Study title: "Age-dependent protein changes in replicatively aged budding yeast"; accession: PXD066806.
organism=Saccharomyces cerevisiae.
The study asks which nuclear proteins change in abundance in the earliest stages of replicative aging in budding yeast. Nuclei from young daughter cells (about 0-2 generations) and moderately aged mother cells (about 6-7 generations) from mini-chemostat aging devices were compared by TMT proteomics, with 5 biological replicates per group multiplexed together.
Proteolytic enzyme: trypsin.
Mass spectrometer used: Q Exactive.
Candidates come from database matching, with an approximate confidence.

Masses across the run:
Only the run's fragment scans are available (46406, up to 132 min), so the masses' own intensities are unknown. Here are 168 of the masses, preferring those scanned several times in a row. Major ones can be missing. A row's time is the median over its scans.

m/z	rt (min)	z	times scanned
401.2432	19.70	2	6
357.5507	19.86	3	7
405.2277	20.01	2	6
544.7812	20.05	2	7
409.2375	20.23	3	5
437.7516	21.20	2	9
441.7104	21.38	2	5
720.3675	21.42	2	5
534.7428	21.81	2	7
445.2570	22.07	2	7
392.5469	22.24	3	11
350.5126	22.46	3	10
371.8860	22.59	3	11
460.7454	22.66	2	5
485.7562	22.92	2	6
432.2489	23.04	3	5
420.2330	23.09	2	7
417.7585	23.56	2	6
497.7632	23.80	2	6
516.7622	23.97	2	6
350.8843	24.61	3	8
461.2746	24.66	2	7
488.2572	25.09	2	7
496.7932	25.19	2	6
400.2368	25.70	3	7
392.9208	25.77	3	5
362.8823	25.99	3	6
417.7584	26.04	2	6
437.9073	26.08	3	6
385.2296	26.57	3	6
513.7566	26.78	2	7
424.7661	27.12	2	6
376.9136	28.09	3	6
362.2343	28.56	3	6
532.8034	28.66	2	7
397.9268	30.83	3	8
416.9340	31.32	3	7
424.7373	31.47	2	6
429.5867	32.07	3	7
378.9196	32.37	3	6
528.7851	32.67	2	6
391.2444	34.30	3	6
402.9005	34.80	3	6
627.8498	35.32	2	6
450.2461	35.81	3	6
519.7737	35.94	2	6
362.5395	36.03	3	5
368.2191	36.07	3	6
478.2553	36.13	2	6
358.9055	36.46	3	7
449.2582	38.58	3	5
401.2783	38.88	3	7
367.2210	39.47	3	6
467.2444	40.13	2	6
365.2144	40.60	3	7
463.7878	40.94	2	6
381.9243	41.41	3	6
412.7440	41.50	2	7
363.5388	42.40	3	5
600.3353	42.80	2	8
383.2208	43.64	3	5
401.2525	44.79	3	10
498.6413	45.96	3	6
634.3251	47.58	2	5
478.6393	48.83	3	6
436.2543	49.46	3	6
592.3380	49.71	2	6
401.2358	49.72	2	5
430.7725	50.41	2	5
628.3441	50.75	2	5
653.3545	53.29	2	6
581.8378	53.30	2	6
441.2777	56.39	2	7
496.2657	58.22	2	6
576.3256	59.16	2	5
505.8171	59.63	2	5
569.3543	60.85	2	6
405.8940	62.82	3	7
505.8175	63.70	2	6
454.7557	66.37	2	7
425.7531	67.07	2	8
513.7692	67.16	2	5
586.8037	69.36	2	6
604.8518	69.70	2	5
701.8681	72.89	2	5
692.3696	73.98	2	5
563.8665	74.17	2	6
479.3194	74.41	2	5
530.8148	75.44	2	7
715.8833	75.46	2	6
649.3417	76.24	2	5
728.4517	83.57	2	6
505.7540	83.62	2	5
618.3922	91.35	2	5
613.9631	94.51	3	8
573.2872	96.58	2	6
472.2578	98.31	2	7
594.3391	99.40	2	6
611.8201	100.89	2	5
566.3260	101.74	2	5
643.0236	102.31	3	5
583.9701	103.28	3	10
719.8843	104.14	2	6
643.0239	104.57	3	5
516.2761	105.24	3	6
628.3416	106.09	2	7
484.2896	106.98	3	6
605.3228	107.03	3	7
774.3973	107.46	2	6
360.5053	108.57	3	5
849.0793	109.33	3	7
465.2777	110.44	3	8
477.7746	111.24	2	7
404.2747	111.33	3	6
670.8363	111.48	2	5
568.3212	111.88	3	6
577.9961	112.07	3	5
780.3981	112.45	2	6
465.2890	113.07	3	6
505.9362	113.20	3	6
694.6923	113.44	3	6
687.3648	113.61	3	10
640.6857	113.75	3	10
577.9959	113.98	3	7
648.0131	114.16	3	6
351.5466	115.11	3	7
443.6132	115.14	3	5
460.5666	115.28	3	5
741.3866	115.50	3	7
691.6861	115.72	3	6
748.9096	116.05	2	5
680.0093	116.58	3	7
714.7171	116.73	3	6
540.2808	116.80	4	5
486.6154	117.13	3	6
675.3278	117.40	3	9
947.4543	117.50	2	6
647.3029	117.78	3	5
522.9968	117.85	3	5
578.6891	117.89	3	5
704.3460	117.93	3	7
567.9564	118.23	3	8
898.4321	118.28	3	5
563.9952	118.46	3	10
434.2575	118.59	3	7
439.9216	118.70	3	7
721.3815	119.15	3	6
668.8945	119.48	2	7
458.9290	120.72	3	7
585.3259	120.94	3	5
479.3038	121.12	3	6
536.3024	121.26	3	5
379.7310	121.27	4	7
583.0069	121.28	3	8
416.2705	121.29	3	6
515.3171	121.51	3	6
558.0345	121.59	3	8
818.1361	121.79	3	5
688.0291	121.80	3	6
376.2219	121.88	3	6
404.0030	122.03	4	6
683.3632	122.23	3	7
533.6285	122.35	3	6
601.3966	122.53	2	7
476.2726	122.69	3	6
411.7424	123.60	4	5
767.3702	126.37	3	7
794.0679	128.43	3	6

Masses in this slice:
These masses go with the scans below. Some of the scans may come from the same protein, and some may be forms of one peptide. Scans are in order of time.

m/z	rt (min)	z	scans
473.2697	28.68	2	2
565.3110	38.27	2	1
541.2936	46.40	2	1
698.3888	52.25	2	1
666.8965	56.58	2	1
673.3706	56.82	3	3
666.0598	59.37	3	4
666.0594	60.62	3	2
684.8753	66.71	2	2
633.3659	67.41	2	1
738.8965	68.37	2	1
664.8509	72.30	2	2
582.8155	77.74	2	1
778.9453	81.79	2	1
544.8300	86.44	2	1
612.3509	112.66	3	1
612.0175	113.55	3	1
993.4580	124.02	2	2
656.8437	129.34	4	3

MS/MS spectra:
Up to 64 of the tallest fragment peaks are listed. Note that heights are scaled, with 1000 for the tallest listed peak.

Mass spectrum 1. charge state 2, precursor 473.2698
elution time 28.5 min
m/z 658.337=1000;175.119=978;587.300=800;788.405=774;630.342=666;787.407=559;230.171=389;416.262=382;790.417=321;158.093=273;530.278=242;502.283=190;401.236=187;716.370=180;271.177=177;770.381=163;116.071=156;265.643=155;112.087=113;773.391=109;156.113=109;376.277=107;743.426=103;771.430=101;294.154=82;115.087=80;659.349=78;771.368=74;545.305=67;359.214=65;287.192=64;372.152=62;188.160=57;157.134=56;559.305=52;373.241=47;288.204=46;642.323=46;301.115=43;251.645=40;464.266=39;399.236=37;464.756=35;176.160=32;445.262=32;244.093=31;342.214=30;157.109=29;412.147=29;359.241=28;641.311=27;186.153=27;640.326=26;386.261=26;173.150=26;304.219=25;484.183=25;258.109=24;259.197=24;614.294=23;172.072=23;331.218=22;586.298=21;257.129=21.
Peak annotations:
mz,ion
175.119,y_1
288.204,y_2
359.241,y_3
416.262,y_4
545.305,y_5
659.349,y_6
287.192,b_1
401.236,b_2
530.278,b_3
587.300,b_4
658.337,b_5
157.109,y_1-H2O
158.093,y_1-NH3
271.177,y_2-NH3
342.214,y_3-NH3
399.236,y_4-NH3
642.323,y_6-NH3
640.326,b_5-H2O
641.311,b_5-NH3
259.197,a_1
373.241,a_2
502.283,a_3
559.305,a_4
630.342,a_5
464.266,precursor-H2O(2+)
464.756,precursor-NH3(2+)
244.093,NE internal
258.109,EGA internal
301.115,NEG internal
372.152,NEGA internal
112.087,imm(R-NH3)
230.171,intact tag
Leading candidate: [+229.1629]-GNEGAIR
Chance of being right: 0.99
Protein: Suppressor protein STM1 (STM1, P39015)

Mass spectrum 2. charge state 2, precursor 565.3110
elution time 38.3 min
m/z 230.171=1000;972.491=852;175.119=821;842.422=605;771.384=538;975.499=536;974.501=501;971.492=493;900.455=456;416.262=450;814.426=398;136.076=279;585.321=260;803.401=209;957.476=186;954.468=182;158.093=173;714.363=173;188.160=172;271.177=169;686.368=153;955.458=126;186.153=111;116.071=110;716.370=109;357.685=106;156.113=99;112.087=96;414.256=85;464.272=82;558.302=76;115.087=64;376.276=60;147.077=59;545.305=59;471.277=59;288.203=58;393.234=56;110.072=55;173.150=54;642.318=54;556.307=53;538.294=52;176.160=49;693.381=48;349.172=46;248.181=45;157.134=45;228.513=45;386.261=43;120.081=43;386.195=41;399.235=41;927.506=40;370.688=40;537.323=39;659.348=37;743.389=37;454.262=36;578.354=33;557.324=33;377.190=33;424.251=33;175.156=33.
Against scan 1, the neutral mass is about 184.08 Da heavier. Recurring here: scan 1's y_1, y_2, y_4, y_5 and y_6. Shifted by that mass: scan 1's b_1 to 471.277 (b_3 here), b_2 to 585.321 (b_4 here), b_3 to 714.363 (b_5 here), b_4 to 771.384 (b_6 here), b_5 to 842.422 (b_7 here).
Peak annotations:
mz,ion
175.119,y_1
288.203,y_2
416.262,y_4
545.305,y_5
659.348,y_6
716.370,y_7
803.401,y_8
414.256,b_2
471.277,b_3
585.321,b_4
714.363,b_5
771.384,b_6
842.422,b_7
158.093,y_1-NH3
271.177,y_2-NH3
399.235,y_4-NH3
642.318,y_6-NH3
386.261,a_2
557.324,a_4
686.368,a_5
743.389,a_6
814.426,a_7
556.307,precursor-H2O(2+)
112.087,imm(R-NH3)
230.171,intact tag
Leading candidate: [+229.1629]-PSGNEGAIR
Chance of being right: 0.99
Protein: Suppressor protein STM1 (STM1, P39015)

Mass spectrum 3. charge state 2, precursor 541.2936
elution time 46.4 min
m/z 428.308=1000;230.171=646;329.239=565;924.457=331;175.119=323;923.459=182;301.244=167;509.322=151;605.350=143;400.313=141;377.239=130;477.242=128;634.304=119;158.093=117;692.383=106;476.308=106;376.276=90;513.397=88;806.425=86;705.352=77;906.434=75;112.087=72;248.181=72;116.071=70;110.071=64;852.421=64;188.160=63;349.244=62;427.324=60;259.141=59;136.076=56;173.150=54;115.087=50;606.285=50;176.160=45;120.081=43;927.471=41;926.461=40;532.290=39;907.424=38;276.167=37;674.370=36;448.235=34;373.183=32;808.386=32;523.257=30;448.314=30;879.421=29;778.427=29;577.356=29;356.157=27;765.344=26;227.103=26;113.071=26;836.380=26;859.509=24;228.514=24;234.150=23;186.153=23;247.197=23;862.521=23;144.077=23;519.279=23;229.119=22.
Peak annotations:
mz,ion
175.119,y_1
276.167,y_2
477.242,y_4
606.285,y_5
705.352,y_6
377.239,b_1
476.308,b_2
605.350,b_3
692.383,b_4
806.425,b_5
158.093,y_1-NH3
259.141,y_2-NH3
373.183,y_3-NH3
674.370,b_4-H2O
349.244,a_1
448.314,a_2
577.356,a_3
778.427,a_5
532.290,precursor-H2O(2+)
112.087,imm(R-NH3)
120.081,imm(F)
230.171,intact tag
Leading candidate: [+229.1629]-FVESNTR
Chance of being right: 0.99
Protein: Suppressor protein STM1 (STM1, P39015)

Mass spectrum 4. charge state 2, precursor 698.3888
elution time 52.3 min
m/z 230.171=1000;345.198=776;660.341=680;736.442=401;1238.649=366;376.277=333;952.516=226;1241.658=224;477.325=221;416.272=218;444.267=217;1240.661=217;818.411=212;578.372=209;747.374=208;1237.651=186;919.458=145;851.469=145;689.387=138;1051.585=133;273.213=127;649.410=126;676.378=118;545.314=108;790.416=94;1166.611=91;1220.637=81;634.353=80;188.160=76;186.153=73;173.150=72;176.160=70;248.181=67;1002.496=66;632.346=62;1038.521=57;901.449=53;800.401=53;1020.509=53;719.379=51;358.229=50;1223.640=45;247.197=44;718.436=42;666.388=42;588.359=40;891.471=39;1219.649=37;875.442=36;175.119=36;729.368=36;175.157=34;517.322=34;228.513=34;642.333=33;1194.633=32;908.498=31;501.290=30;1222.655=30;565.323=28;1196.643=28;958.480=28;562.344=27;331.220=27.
Peak annotations:
mz,ion
376.277,y_1
477.325,y_2
578.372,y_3
649.410,y_4
736.442,y_5
851.469,y_6
952.516,y_7
1051.585,y_8
345.198,b_1
444.267,b_2
545.314,b_3
660.341,b_4
747.374,b_5
818.411,b_6
919.458,b_7
1020.509,b_8
718.436,y_5-H2O
642.333,b_4-H2O
729.368,b_5-H2O
800.401,b_6-H2O
901.449,b_7-H2O
1002.496,b_8-H2O
416.272,a_2
517.322,a_3
632.346,a_4
719.379,a_5
790.416,a_6
689.387,precursor-H2O(2+)
230.171,intact tag
Leading candidate: [+229.1629]-DVTDSATTK[+229.1629]
Chance of being right: 0.99
Protein: Suppressor protein STM1 (STM1, P39015)

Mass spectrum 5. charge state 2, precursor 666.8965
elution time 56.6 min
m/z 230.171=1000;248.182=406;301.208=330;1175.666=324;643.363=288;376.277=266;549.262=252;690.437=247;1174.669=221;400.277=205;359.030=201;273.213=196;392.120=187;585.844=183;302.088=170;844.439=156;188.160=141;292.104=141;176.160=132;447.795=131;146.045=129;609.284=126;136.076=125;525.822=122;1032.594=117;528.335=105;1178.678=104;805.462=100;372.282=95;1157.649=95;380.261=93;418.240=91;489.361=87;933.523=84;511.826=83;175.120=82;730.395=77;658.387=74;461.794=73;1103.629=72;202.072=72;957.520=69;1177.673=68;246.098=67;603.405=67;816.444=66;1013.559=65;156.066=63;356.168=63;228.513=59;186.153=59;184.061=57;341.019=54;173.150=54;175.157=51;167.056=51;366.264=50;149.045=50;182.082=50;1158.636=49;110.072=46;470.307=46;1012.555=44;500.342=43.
Peak annotations:
mz,ion
376.277,y_1
489.361,y_2
603.405,y_3
690.437,y_4
805.462,y_5
933.523,y_6
1032.594,y_7
301.208,b_1
400.277,b_2
528.335,b_3
643.363,b_4
730.395,b_5
844.439,b_6
957.520,b_7
273.213,a_1
372.282,a_2
500.342,a_3
816.444,a_6
658.387,precursor-NH3(2+)
230.171,intact tag
Leading candidate: [+229.1629]-AVQDSNLK[+229.1629]
Chance of being right: 0.99
Protein: Histidinol-phosphate aminotransferase (HIS5, P07172)

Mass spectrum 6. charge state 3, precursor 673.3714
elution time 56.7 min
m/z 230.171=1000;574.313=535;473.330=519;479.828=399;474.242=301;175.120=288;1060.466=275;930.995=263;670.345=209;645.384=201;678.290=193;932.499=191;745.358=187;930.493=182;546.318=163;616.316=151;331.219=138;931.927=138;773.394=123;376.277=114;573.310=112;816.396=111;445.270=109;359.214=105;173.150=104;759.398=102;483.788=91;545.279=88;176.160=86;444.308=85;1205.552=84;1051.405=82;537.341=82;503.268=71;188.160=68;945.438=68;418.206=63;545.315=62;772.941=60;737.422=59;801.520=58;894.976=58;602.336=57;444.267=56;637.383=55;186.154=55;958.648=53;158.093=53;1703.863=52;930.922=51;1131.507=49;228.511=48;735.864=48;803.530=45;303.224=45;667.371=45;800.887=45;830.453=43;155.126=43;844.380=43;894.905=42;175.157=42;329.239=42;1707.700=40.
Peak annotations:
mz,ion
376.277,y_1
473.330,y_2
444.308,y_4(2+)
958.648,y_5
479.828,y_5(2+)
537.341,y_6(2+)
637.383,y_8(2+)
737.422,y_10(2+)
772.941,y_11(2+)
830.453,y_12(2+)
359.214,b_1
474.242,b_2
545.279,b_3
616.316,b_4
745.358,b_5
816.396,b_6
945.438,b_7
1060.466,b_8
1131.507,b_9
773.394,b_11(2+)
331.219,a_1
667.371,precursor-H2O(3+)
230.171,intact tag
Leading candidate: [+229.1629]-EDAAEAEDAGK[+229.1629]PK[+229.1629]
Chance of being right: 0.99
Protein: Suppressor protein STM1 (STM1, P39015)

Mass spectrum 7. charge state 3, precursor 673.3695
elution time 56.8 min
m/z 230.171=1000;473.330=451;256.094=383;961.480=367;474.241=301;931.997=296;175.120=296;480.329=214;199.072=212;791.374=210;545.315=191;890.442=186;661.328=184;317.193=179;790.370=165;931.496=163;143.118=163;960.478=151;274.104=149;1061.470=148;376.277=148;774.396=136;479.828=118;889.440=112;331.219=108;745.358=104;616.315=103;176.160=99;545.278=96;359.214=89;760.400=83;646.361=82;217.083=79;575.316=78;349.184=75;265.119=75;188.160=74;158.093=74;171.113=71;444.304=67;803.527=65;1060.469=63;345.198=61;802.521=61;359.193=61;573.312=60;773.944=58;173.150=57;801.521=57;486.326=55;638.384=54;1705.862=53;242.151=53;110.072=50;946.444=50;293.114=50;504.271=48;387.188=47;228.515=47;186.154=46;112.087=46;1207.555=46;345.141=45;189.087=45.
Same precursor as scan 6 and at about the same time. Recurring here: scan 6's b_3, b_4, b_5, b_8, y_1, y_2, y_4(2+) and y_5(2+).
Peak annotations:
mz,ion
376.277,y_1
473.330,y_2
444.304,y_4(2+)
479.828,y_5(2+)
359.214,b_1
474.241,b_2
545.278,b_3
616.315,b_4
745.358,b_5
1060.469,b_8
331.219,a_1
230.171,intact tag
Leading candidate: [+229.1629]-EDAAEAEDAGK[+229.1629]PK[+229.1629]
Chance of being right: 0.99
Protein: Suppressor protein STM1 (STM1, P39015)

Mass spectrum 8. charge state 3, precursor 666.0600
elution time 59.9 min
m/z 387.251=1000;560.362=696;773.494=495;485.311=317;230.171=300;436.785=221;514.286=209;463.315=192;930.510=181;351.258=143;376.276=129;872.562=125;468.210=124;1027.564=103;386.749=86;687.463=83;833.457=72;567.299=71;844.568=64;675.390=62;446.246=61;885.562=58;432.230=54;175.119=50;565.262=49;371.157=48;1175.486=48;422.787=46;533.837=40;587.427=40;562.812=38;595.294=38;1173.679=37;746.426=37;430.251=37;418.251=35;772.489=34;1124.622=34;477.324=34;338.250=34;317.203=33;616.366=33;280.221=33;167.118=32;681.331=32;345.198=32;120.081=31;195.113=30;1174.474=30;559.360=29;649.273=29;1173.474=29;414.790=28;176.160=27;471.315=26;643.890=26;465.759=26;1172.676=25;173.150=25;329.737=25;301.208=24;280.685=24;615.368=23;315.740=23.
Peak annotations:
mz,ion
376.276,y_1
560.362,y_3
280.685,y_3(2+)
675.390,y_4
746.426,y_5
833.457,y_6
930.510,y_7
465.759,y_7(2+)
1027.564,y_8
514.286,y_8(2+)
1124.622,y_9
562.812,y_9(2+)
587.427,b_1
329.737,b_2(2+)
773.494,b_3
387.251,b_3(2+)
872.562,b_4
436.785,b_4(2+)
485.311,b_5(2+)
533.837,b_6(2+)
844.568,a_4
167.118,PP-CO internal
195.113,PP internal
371.157,PSAD internal
468.210,PPSAD internal
565.262,PPPSAD internal
230.171,intact tag
Leading candidate: [+229.1629]-K[+229.1629]ADVPPPSADPSK[+229.1629]
Chance of being right: 0.99
Protein: Suppressor protein STM1 (STM1, P39015)

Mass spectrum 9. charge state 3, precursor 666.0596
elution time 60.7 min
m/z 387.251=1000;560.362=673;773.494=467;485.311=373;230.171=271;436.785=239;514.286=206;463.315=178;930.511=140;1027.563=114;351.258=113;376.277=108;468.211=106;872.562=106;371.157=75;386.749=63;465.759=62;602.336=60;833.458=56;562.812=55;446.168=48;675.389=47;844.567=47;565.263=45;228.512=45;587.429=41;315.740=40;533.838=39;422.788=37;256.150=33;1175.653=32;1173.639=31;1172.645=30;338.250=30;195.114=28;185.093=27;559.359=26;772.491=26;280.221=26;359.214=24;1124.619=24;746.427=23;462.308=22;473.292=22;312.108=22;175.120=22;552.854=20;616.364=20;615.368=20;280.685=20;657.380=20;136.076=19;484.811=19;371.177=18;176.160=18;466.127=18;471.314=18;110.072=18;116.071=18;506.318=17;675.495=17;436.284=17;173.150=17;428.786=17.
Same precursor as scan 8. Shared peaks include scan 8's y_5, y_6, y_7, y_7(2+), y_8, y_8(2+), y_9 and y_9(2+).
Peak annotations:
mz,ion
376.277,y_1
560.362,y_3
280.685,y_3(2+)
675.389,y_4
746.427,y_5
833.458,y_6
930.511,y_7
465.759,y_7(2+)
1027.563,y_8
514.286,y_8(2+)
1124.619,y_9
562.812,y_9(2+)
587.429,b_1
773.494,b_3
387.251,b_3(2+)
872.562,b_4
436.785,b_4(2+)
485.311,b_5(2+)
533.838,b_6(2+)
657.380,y_4-H2O
844.567,a_4
185.093,PS internal
195.114,PP internal
371.157,PSAD internal
468.211,PPSAD internal
565.263,PPPSAD internal
230.171,intact tag
Leading candidate: [+229.1629]-K[+229.1629]ADVPPPSADPSK[+229.1629]
Chance of being right: 0.99
Protein: Suppressor protein STM1 (STM1, P39015)

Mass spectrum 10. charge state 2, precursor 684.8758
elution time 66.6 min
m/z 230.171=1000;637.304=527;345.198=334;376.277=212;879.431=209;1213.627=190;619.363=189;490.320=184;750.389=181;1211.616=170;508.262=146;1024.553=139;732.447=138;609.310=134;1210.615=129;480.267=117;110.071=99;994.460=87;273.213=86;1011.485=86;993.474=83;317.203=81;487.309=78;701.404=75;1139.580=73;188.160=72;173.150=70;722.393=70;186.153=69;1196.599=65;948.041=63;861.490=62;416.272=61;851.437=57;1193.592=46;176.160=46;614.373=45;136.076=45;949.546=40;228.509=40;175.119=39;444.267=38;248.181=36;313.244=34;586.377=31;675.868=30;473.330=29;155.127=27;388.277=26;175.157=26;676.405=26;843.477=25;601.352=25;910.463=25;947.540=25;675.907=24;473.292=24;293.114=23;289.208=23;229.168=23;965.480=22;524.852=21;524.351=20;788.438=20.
Peak annotations:
mz,ion
376.277,y_1
490.320,y_2
619.363,y_3
732.447,y_4
861.490,y_5
1024.553,y_6
345.198,b_1
508.262,b_2
637.304,b_3
750.389,b_4
879.431,b_5
993.474,b_6
473.292,y_2-NH3
601.352,y_3-H2O
843.477,y_5-H2O
317.203,a_1
480.267,a_2
609.310,a_3
722.393,a_4
851.437,a_5
965.480,a_6
675.868,precursor-H2O(2+)
293.114,YE internal
136.076,imm(Y)
230.171,intact tag
Leading candidate: [+229.1629]-DYEIENK[+229.1629]
Chance of being right: 0.98
Protein: Casein kinase II subunit alpha (CKA1, P15790)

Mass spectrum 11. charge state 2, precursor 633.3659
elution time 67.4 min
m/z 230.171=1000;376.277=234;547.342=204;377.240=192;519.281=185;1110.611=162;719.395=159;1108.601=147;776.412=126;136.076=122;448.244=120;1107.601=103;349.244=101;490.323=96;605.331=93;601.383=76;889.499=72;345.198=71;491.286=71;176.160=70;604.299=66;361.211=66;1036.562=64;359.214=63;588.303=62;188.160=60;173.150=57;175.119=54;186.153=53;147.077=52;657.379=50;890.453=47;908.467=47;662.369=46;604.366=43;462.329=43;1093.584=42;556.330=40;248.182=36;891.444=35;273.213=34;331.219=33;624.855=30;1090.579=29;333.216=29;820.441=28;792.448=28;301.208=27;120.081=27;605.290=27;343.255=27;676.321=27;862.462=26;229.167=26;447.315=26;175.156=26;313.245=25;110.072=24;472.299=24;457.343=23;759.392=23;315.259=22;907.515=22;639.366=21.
Peak annotations:
mz,ion
376.277,y_1
547.342,y_3
662.369,y_4
889.499,y_6
377.240,b_1
490.323,b_2
604.366,b_3
719.395,b_4
776.412,b_5
890.453,b_6
759.392,b_5-NH3
349.244,a_1
462.329,a_2
862.462,a_6
624.855,precursor-NH3(2+)
120.081,imm(F)
230.171,intact tag
Leading candidate: [+229.1629]-FINDGNK[+229.1629]
Chance of being right: 0.99
Protein: Casein kinase II subunit alpha (CKA1, P15790)

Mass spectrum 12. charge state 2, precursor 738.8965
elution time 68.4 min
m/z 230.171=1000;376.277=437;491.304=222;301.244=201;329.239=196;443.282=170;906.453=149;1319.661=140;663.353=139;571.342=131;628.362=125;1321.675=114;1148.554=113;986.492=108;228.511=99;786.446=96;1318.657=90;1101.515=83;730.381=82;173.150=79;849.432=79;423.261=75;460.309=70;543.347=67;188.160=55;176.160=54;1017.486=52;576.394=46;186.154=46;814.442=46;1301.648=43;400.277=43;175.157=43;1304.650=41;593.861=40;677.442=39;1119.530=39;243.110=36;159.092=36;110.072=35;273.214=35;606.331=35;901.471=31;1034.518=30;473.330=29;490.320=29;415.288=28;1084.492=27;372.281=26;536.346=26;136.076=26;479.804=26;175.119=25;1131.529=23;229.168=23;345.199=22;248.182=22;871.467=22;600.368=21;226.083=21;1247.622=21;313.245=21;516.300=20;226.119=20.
Peak annotations:
mz,ion
376.277,y_1
491.304,y_2
606.331,y_3
663.353,y_4
849.432,y_5
906.453,y_6
1034.518,y_7
1148.554,y_8
329.239,b_1
443.282,b_2
571.342,b_3
628.362,b_4
814.442,b_5
871.467,b_6
986.492,b_7
1101.515,b_8
1017.486,y_7-NH3
1131.529,y_8-NH3
1084.492,b_8-NH3
301.244,a_1
415.288,a_2
543.347,a_3
600.368,a_4
786.446,a_5
730.381,precursor-NH3(2+)
243.110,NQ internal
159.092,imm(W)
230.171,intact tag
Leading candidate: [+229.1629]-VNQGWGDDK[+229.1629]
Chance of being right: 0.99
Protein: Suppressor protein STM1 (STM1, P39015)

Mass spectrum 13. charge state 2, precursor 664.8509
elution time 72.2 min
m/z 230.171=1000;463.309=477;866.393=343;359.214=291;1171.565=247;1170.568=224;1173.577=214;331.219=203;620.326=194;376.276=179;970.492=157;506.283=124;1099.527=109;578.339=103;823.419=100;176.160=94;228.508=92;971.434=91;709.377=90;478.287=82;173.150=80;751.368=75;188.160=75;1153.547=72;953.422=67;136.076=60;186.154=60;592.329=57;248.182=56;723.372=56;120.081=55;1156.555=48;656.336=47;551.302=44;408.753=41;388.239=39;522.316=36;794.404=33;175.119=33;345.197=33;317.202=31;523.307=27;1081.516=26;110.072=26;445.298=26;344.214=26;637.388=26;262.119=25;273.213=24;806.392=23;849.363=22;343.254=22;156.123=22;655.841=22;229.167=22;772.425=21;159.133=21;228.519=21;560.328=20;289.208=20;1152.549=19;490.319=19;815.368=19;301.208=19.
Peak annotations:
mz,ion
376.276,y_1
463.309,y_2
578.339,y_3
709.377,y_4
823.419,y_5
970.492,y_6
359.214,b_1
506.283,b_2
620.326,b_3
751.368,b_4
866.393,b_5
953.422,b_6
445.298,y_2-H2O
560.328,y_3-H2O
806.392,y_5-NH3
849.363,b_5-NH3
331.219,a_1
478.287,a_2
592.329,a_3
723.372,a_4
655.841,precursor-H2O(2+)
656.336,precursor-NH3(2+)
262.119,FN internal
120.081,imm(F)
230.171,intact tag
Leading candidate: [+229.1629]-EFNMDSK[+229.1629]
Chance of being right: 0.99
Protein: GTP-binding protein YPT31/YPT8 (YPT31, P38555)

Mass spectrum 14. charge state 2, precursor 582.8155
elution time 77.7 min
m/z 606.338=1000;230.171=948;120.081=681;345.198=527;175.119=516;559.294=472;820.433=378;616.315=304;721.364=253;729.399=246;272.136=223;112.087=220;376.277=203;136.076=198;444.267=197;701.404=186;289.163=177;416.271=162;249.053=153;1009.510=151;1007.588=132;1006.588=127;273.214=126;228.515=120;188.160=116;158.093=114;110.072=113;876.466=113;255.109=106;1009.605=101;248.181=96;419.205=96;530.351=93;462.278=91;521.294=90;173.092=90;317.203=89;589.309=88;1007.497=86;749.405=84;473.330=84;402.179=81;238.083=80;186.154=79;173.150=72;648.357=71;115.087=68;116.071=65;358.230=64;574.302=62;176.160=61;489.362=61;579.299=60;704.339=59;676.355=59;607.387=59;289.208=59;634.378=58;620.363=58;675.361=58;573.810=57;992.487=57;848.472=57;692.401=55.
Peak annotations:
mz,ion
175.119,y_1
289.163,y_2
721.364,y_6
820.433,y_7
345.198,b_1
444.267,b_2
648.357,b_4
876.466,b_6
158.093,y_1-NH3
272.136,y_2-NH3
704.339,y_6-NH3
317.203,a_1
416.271,a_2
620.363,a_4
848.472,a_6
573.810,precursor-H2O(2+)
574.302,precursor-NH3(2+)
112.087,imm(R-NH3)
120.081,imm(F)
230.171,intact tag
Leading candidate: [+229.1629]-DVGFLDNR
Chance of being right: 0.70
Competing matches: none of these (confidence 0.30)
Protein: Transcription factor PDR1 (PDR1, P12383), if the peptide is right

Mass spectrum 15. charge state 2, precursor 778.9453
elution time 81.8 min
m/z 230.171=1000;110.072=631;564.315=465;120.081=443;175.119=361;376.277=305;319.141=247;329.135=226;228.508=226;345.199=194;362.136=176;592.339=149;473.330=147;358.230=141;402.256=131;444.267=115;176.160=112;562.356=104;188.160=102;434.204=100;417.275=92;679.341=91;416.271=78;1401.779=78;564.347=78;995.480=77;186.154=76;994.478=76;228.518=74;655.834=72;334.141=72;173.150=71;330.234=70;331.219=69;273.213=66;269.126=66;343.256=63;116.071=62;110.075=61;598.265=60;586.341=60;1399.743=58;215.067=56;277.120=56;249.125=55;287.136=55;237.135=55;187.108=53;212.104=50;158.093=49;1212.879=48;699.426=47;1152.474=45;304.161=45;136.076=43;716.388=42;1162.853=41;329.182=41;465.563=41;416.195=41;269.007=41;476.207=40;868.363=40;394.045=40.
Peak annotations: none made
Leading candidate: unidentified

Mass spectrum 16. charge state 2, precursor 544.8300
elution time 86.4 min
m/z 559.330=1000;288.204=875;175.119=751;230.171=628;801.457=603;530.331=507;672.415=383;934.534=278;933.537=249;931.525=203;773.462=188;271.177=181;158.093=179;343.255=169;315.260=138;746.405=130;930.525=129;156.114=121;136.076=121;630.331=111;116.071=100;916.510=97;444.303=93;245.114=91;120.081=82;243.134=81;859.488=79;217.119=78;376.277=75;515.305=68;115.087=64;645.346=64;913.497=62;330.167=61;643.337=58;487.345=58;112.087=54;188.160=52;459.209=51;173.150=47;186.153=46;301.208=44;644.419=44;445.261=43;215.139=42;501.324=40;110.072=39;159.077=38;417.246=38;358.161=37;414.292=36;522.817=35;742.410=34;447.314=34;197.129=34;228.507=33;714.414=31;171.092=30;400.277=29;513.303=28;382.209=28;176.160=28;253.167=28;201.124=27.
Peak annotations:
mz,ion
175.119,y_1
288.204,y_2
417.246,y_3
530.331,y_4
746.405,y_6
343.255,b_1
444.303,b_2
559.330,b_3
672.415,b_4
801.457,b_5
158.093,y_1-NH3
271.177,y_2-NH3
513.303,y_4-NH3
315.260,a_1
644.419,a_4
773.462,a_5
215.139,LE-CO internal
243.134,LE internal
330.167,TDL internal
358.161,DLE internal
459.209,TDLE internal
112.087,imm(R-NH3)
230.171,intact tag
Leading candidate: [+229.1629]-LTDLEIR
Chance of being right: 0.99
Protein: Casein kinase II subunit alpha (CKA1, P15790)

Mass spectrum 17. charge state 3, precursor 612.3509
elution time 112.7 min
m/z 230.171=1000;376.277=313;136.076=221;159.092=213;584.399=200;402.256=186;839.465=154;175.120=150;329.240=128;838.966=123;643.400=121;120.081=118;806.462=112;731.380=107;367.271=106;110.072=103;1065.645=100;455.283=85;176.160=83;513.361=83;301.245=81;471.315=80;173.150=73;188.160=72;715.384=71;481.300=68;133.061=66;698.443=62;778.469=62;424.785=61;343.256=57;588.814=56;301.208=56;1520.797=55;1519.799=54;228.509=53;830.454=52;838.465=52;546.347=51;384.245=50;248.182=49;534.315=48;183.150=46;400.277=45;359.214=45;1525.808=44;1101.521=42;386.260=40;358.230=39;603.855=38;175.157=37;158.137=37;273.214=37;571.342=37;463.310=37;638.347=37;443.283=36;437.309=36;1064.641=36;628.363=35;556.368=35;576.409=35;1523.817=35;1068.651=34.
Peak annotations:
mz,ion
376.277,y_1
367.271,y_2(2+)
424.785,y_3(2+)
603.855,y_6(2+)
329.240,b_1
443.283,b_2
571.342,b_3
628.363,b_4
1101.521,b_8
301.245,a_1
159.092,imm(W)
230.171,intact tag
Leading candidate: [+229.1629]-VNQGWGDDK[+229.1629]K[+229.1629] isolated at M+1
Chance of being right: 0.99
Protein: Suppressor protein STM1 (STM1, P39015)

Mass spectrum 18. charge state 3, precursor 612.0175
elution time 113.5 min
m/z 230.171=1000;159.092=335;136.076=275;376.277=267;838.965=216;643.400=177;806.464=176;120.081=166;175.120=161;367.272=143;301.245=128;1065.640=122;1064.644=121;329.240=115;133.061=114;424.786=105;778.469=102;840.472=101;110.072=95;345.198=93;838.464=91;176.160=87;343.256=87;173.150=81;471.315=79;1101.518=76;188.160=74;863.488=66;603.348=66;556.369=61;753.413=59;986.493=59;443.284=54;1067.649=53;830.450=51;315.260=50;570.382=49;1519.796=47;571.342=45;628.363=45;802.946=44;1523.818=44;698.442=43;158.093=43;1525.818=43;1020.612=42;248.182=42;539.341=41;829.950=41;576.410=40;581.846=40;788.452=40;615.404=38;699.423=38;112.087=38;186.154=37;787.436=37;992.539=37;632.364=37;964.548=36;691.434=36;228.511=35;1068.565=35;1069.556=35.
Against scan 12, this peptide measures about 357.25 Da heavier. Recurring here: scan 12's b_1, b_2, b_3, b_4, b_7, b_8 and y_1. Shifted by that mass: scan 12's y_4 to 1020.612 (y_5 here).
Peak annotations:
mz,ion
376.277,y_1
367.272,y_2(2+)
424.786,y_3(2+)
1020.612,y_5
632.364,y_7(2+)
753.413,y_9(2+)
329.240,b_1
443.284,b_2
571.342,b_3
628.363,b_4
986.493,b_7
1101.518,b_8
301.245,a_1
159.092,imm(W)
230.171,intact tag
Leading candidate: [+229.1629]-VNQGWGDDK[+229.1629]K[+229.1629]
Chance of being right: 0.99
Protein: Suppressor protein STM1 (STM1, P39015)

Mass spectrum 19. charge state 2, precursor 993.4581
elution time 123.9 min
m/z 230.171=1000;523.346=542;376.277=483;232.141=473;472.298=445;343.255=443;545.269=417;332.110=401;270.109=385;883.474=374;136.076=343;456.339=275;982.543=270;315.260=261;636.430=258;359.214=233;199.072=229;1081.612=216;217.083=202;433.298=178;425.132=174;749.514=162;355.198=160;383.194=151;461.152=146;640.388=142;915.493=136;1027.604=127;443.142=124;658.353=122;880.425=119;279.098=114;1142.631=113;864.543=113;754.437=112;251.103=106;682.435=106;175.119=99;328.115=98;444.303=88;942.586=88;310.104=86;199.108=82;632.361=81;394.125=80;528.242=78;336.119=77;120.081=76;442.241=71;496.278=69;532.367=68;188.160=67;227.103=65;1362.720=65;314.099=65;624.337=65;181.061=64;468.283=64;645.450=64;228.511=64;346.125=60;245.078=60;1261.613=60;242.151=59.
Peak annotations:
mz,ion
376.277,y_1
523.346,y_2
636.430,y_3
749.514,y_4
864.543,y_5
1027.604,y_6
1142.631,y_7
1362.720,y_9
217.083,b_2
346.125,b_3
461.152,b_4
199.072,b_2-H2O
328.115,b_3-H2O
443.142,b_4-H2O
314.099,SED-H2O internal
332.110,SED internal
336.119,DYG internal
394.125,DYD internal
120.081,imm(F)
136.076,imm(Y)
230.171,intact tag
Leading candidate: [+42.0106]-SSEDYGYDYDLLFK[+229.1629]
Chance of being right: 0.99
Protein: GTP-binding protein YPT31/YPT8 (YPT31, P38555)

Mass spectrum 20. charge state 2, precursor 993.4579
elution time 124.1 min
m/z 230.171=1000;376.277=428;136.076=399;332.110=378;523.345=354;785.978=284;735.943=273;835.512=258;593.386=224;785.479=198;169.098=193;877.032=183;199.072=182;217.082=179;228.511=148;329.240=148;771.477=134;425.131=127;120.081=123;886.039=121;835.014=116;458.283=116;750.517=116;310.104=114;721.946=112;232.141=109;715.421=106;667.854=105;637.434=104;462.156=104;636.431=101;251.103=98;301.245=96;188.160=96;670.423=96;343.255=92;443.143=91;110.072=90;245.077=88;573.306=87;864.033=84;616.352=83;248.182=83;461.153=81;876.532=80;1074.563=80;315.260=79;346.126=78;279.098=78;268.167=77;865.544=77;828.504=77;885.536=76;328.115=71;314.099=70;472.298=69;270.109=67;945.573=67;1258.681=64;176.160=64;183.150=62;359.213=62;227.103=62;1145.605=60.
The same precursor as scan 19 and at about the same time. Shared peaks include that scan's b_2, b_3, b_4, y_1, y_2 and y_3.
Peak annotations:
mz,ion
376.277,y_1
523.345,y_2
636.431,y_3
217.082,b_2
346.126,b_3
461.153,b_4
199.072,b_2-H2O
328.115,b_3-H2O
443.143,b_4-H2O
314.099,SED-H2O internal
332.110,SED internal
120.081,imm(F)
136.076,imm(Y)
230.171,intact tag
Leading candidate: [+42.0106]-SSEDYGYDYDLLFK[+229.1629]
Chance of being right: 0.90
Protein: GTP-binding protein YPT31/YPT8 (YPT31, P38555)

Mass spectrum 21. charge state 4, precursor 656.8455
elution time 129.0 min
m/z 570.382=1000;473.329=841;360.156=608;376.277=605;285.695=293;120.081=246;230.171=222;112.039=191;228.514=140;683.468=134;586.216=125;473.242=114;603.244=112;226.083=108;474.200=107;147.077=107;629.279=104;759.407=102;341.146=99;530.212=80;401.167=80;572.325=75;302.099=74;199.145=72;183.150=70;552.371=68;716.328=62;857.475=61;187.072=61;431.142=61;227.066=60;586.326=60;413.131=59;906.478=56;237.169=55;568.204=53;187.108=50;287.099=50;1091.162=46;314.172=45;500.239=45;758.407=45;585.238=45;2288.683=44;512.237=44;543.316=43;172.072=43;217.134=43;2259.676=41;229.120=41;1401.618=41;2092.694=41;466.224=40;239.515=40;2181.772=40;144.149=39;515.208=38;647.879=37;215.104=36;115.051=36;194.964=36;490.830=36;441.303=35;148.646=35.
Peak annotations:
mz,ion
376.277,y_1
473.329,y_2
237.169,y_2(2+)
570.382,y_3
285.695,y_3(2+)
683.468,y_4
441.303,y_6(2+)
341.146,b_3
603.244,b_5
716.328,b_6
552.371,y_3-H2O
226.083,b_2-H2O
227.066,b_2-NH3
586.216,b_5-NH3
172.072,GN internal
187.072,DA internal
187.108,DV-CO internal
199.145,VV internal
215.104,DV internal
229.120,DL internal
287.099,GND internal
302.099,DAD internal
314.172,DVV internal
360.156,PFD internal
401.167,DADV internal
431.142,EDAD internal
473.242,PFDL internal
474.200,NPFD internal
586.326,PFDLL internal
120.081,imm(F)
230.171,intact tag
Leading candidate: [+42.0106]-SNPFDLLGNDVEDADVVVLPPK[+229.1629]
Chance of being right: 0.90
Protein: Suppressor protein STM1 (STM1, P39015)

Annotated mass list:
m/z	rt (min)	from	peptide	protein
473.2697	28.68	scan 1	[+229.1629]-GNEGAIR	STM1
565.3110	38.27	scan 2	[+229.1629]-PSGNEGAIR	STM1
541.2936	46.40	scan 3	[+229.1629]-FVESNTR	STM1
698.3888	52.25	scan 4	[+229.1629]-DVTDSATTK[+229.1629]	STM1
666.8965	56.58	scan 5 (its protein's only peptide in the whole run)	[+229.1629]-AVQDSNLK[+229.1629]	HIS5 (rests on one peptide)
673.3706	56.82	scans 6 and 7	[+229.1629]-EDAAEAEDAGK[+229.1629]PK[+229.1629]	STM1
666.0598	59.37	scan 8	[+229.1629]-K[+229.1629]ADVPPPSADPSK[+229.1629]	STM1
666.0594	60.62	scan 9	[+229.1629]-K[+229.1629]ADVPPPSADPSK[+229.1629]	STM1
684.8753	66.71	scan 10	[+229.1629]-DYEIENK[+229.1629]	CKA1
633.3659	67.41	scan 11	[+229.1629]-FINDGNK[+229.1629]	CKA1
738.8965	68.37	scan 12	[+229.1629]-VNQGWGDDK[+229.1629]	STM1
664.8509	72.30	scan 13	[+229.1629]-EFNMDSK[+229.1629]	YPT31
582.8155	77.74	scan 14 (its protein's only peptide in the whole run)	[+229.1629]-DVGFLDNR (uncertain)	PDR1, if the peptide is right (rests on one peptide)
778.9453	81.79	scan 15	unknown	-
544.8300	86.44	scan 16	[+229.1629]-LTDLEIR	CKA1
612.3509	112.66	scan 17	[+229.1629]-VNQGWGDDK[+229.1629]K[+229.1629] isolated at M+1	STM1
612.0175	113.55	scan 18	[+229.1629]-VNQGWGDDK[+229.1629]K[+229.1629]	STM1
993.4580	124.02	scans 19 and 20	[+42.0106]-SSEDYGYDYDLLFK[+229.1629]	YPT31
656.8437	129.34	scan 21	[+42.0106]-SNPFDLLGNDVEDADVVVLPPK[+229.1629]	STM1

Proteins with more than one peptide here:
- Scans 1, 2, 3, 4, 6, 7, 8, 9, 12, 17, 18 and 21: 9 peptides of Suppressor protein STM1 (STM1, P39015). These scans cover residues 2-23, 34-46, 54-62, 75-83, 106-115, 133-145 and 213-219 of its 273 residues.
- Scans 10, 11 and 16: 3 peptides of Casein kinase II subunit alpha (CKA1, P15790). These scans cover residues 39-45, 167-173 and 322-328 of its 372 residues.
- Scans 13, 19 and 20: 2 peptides of GTP-binding protein YPT31/YPT8 (YPT31, P38555). These scans cover residues 2-15 and 37-43 of its 223 residues.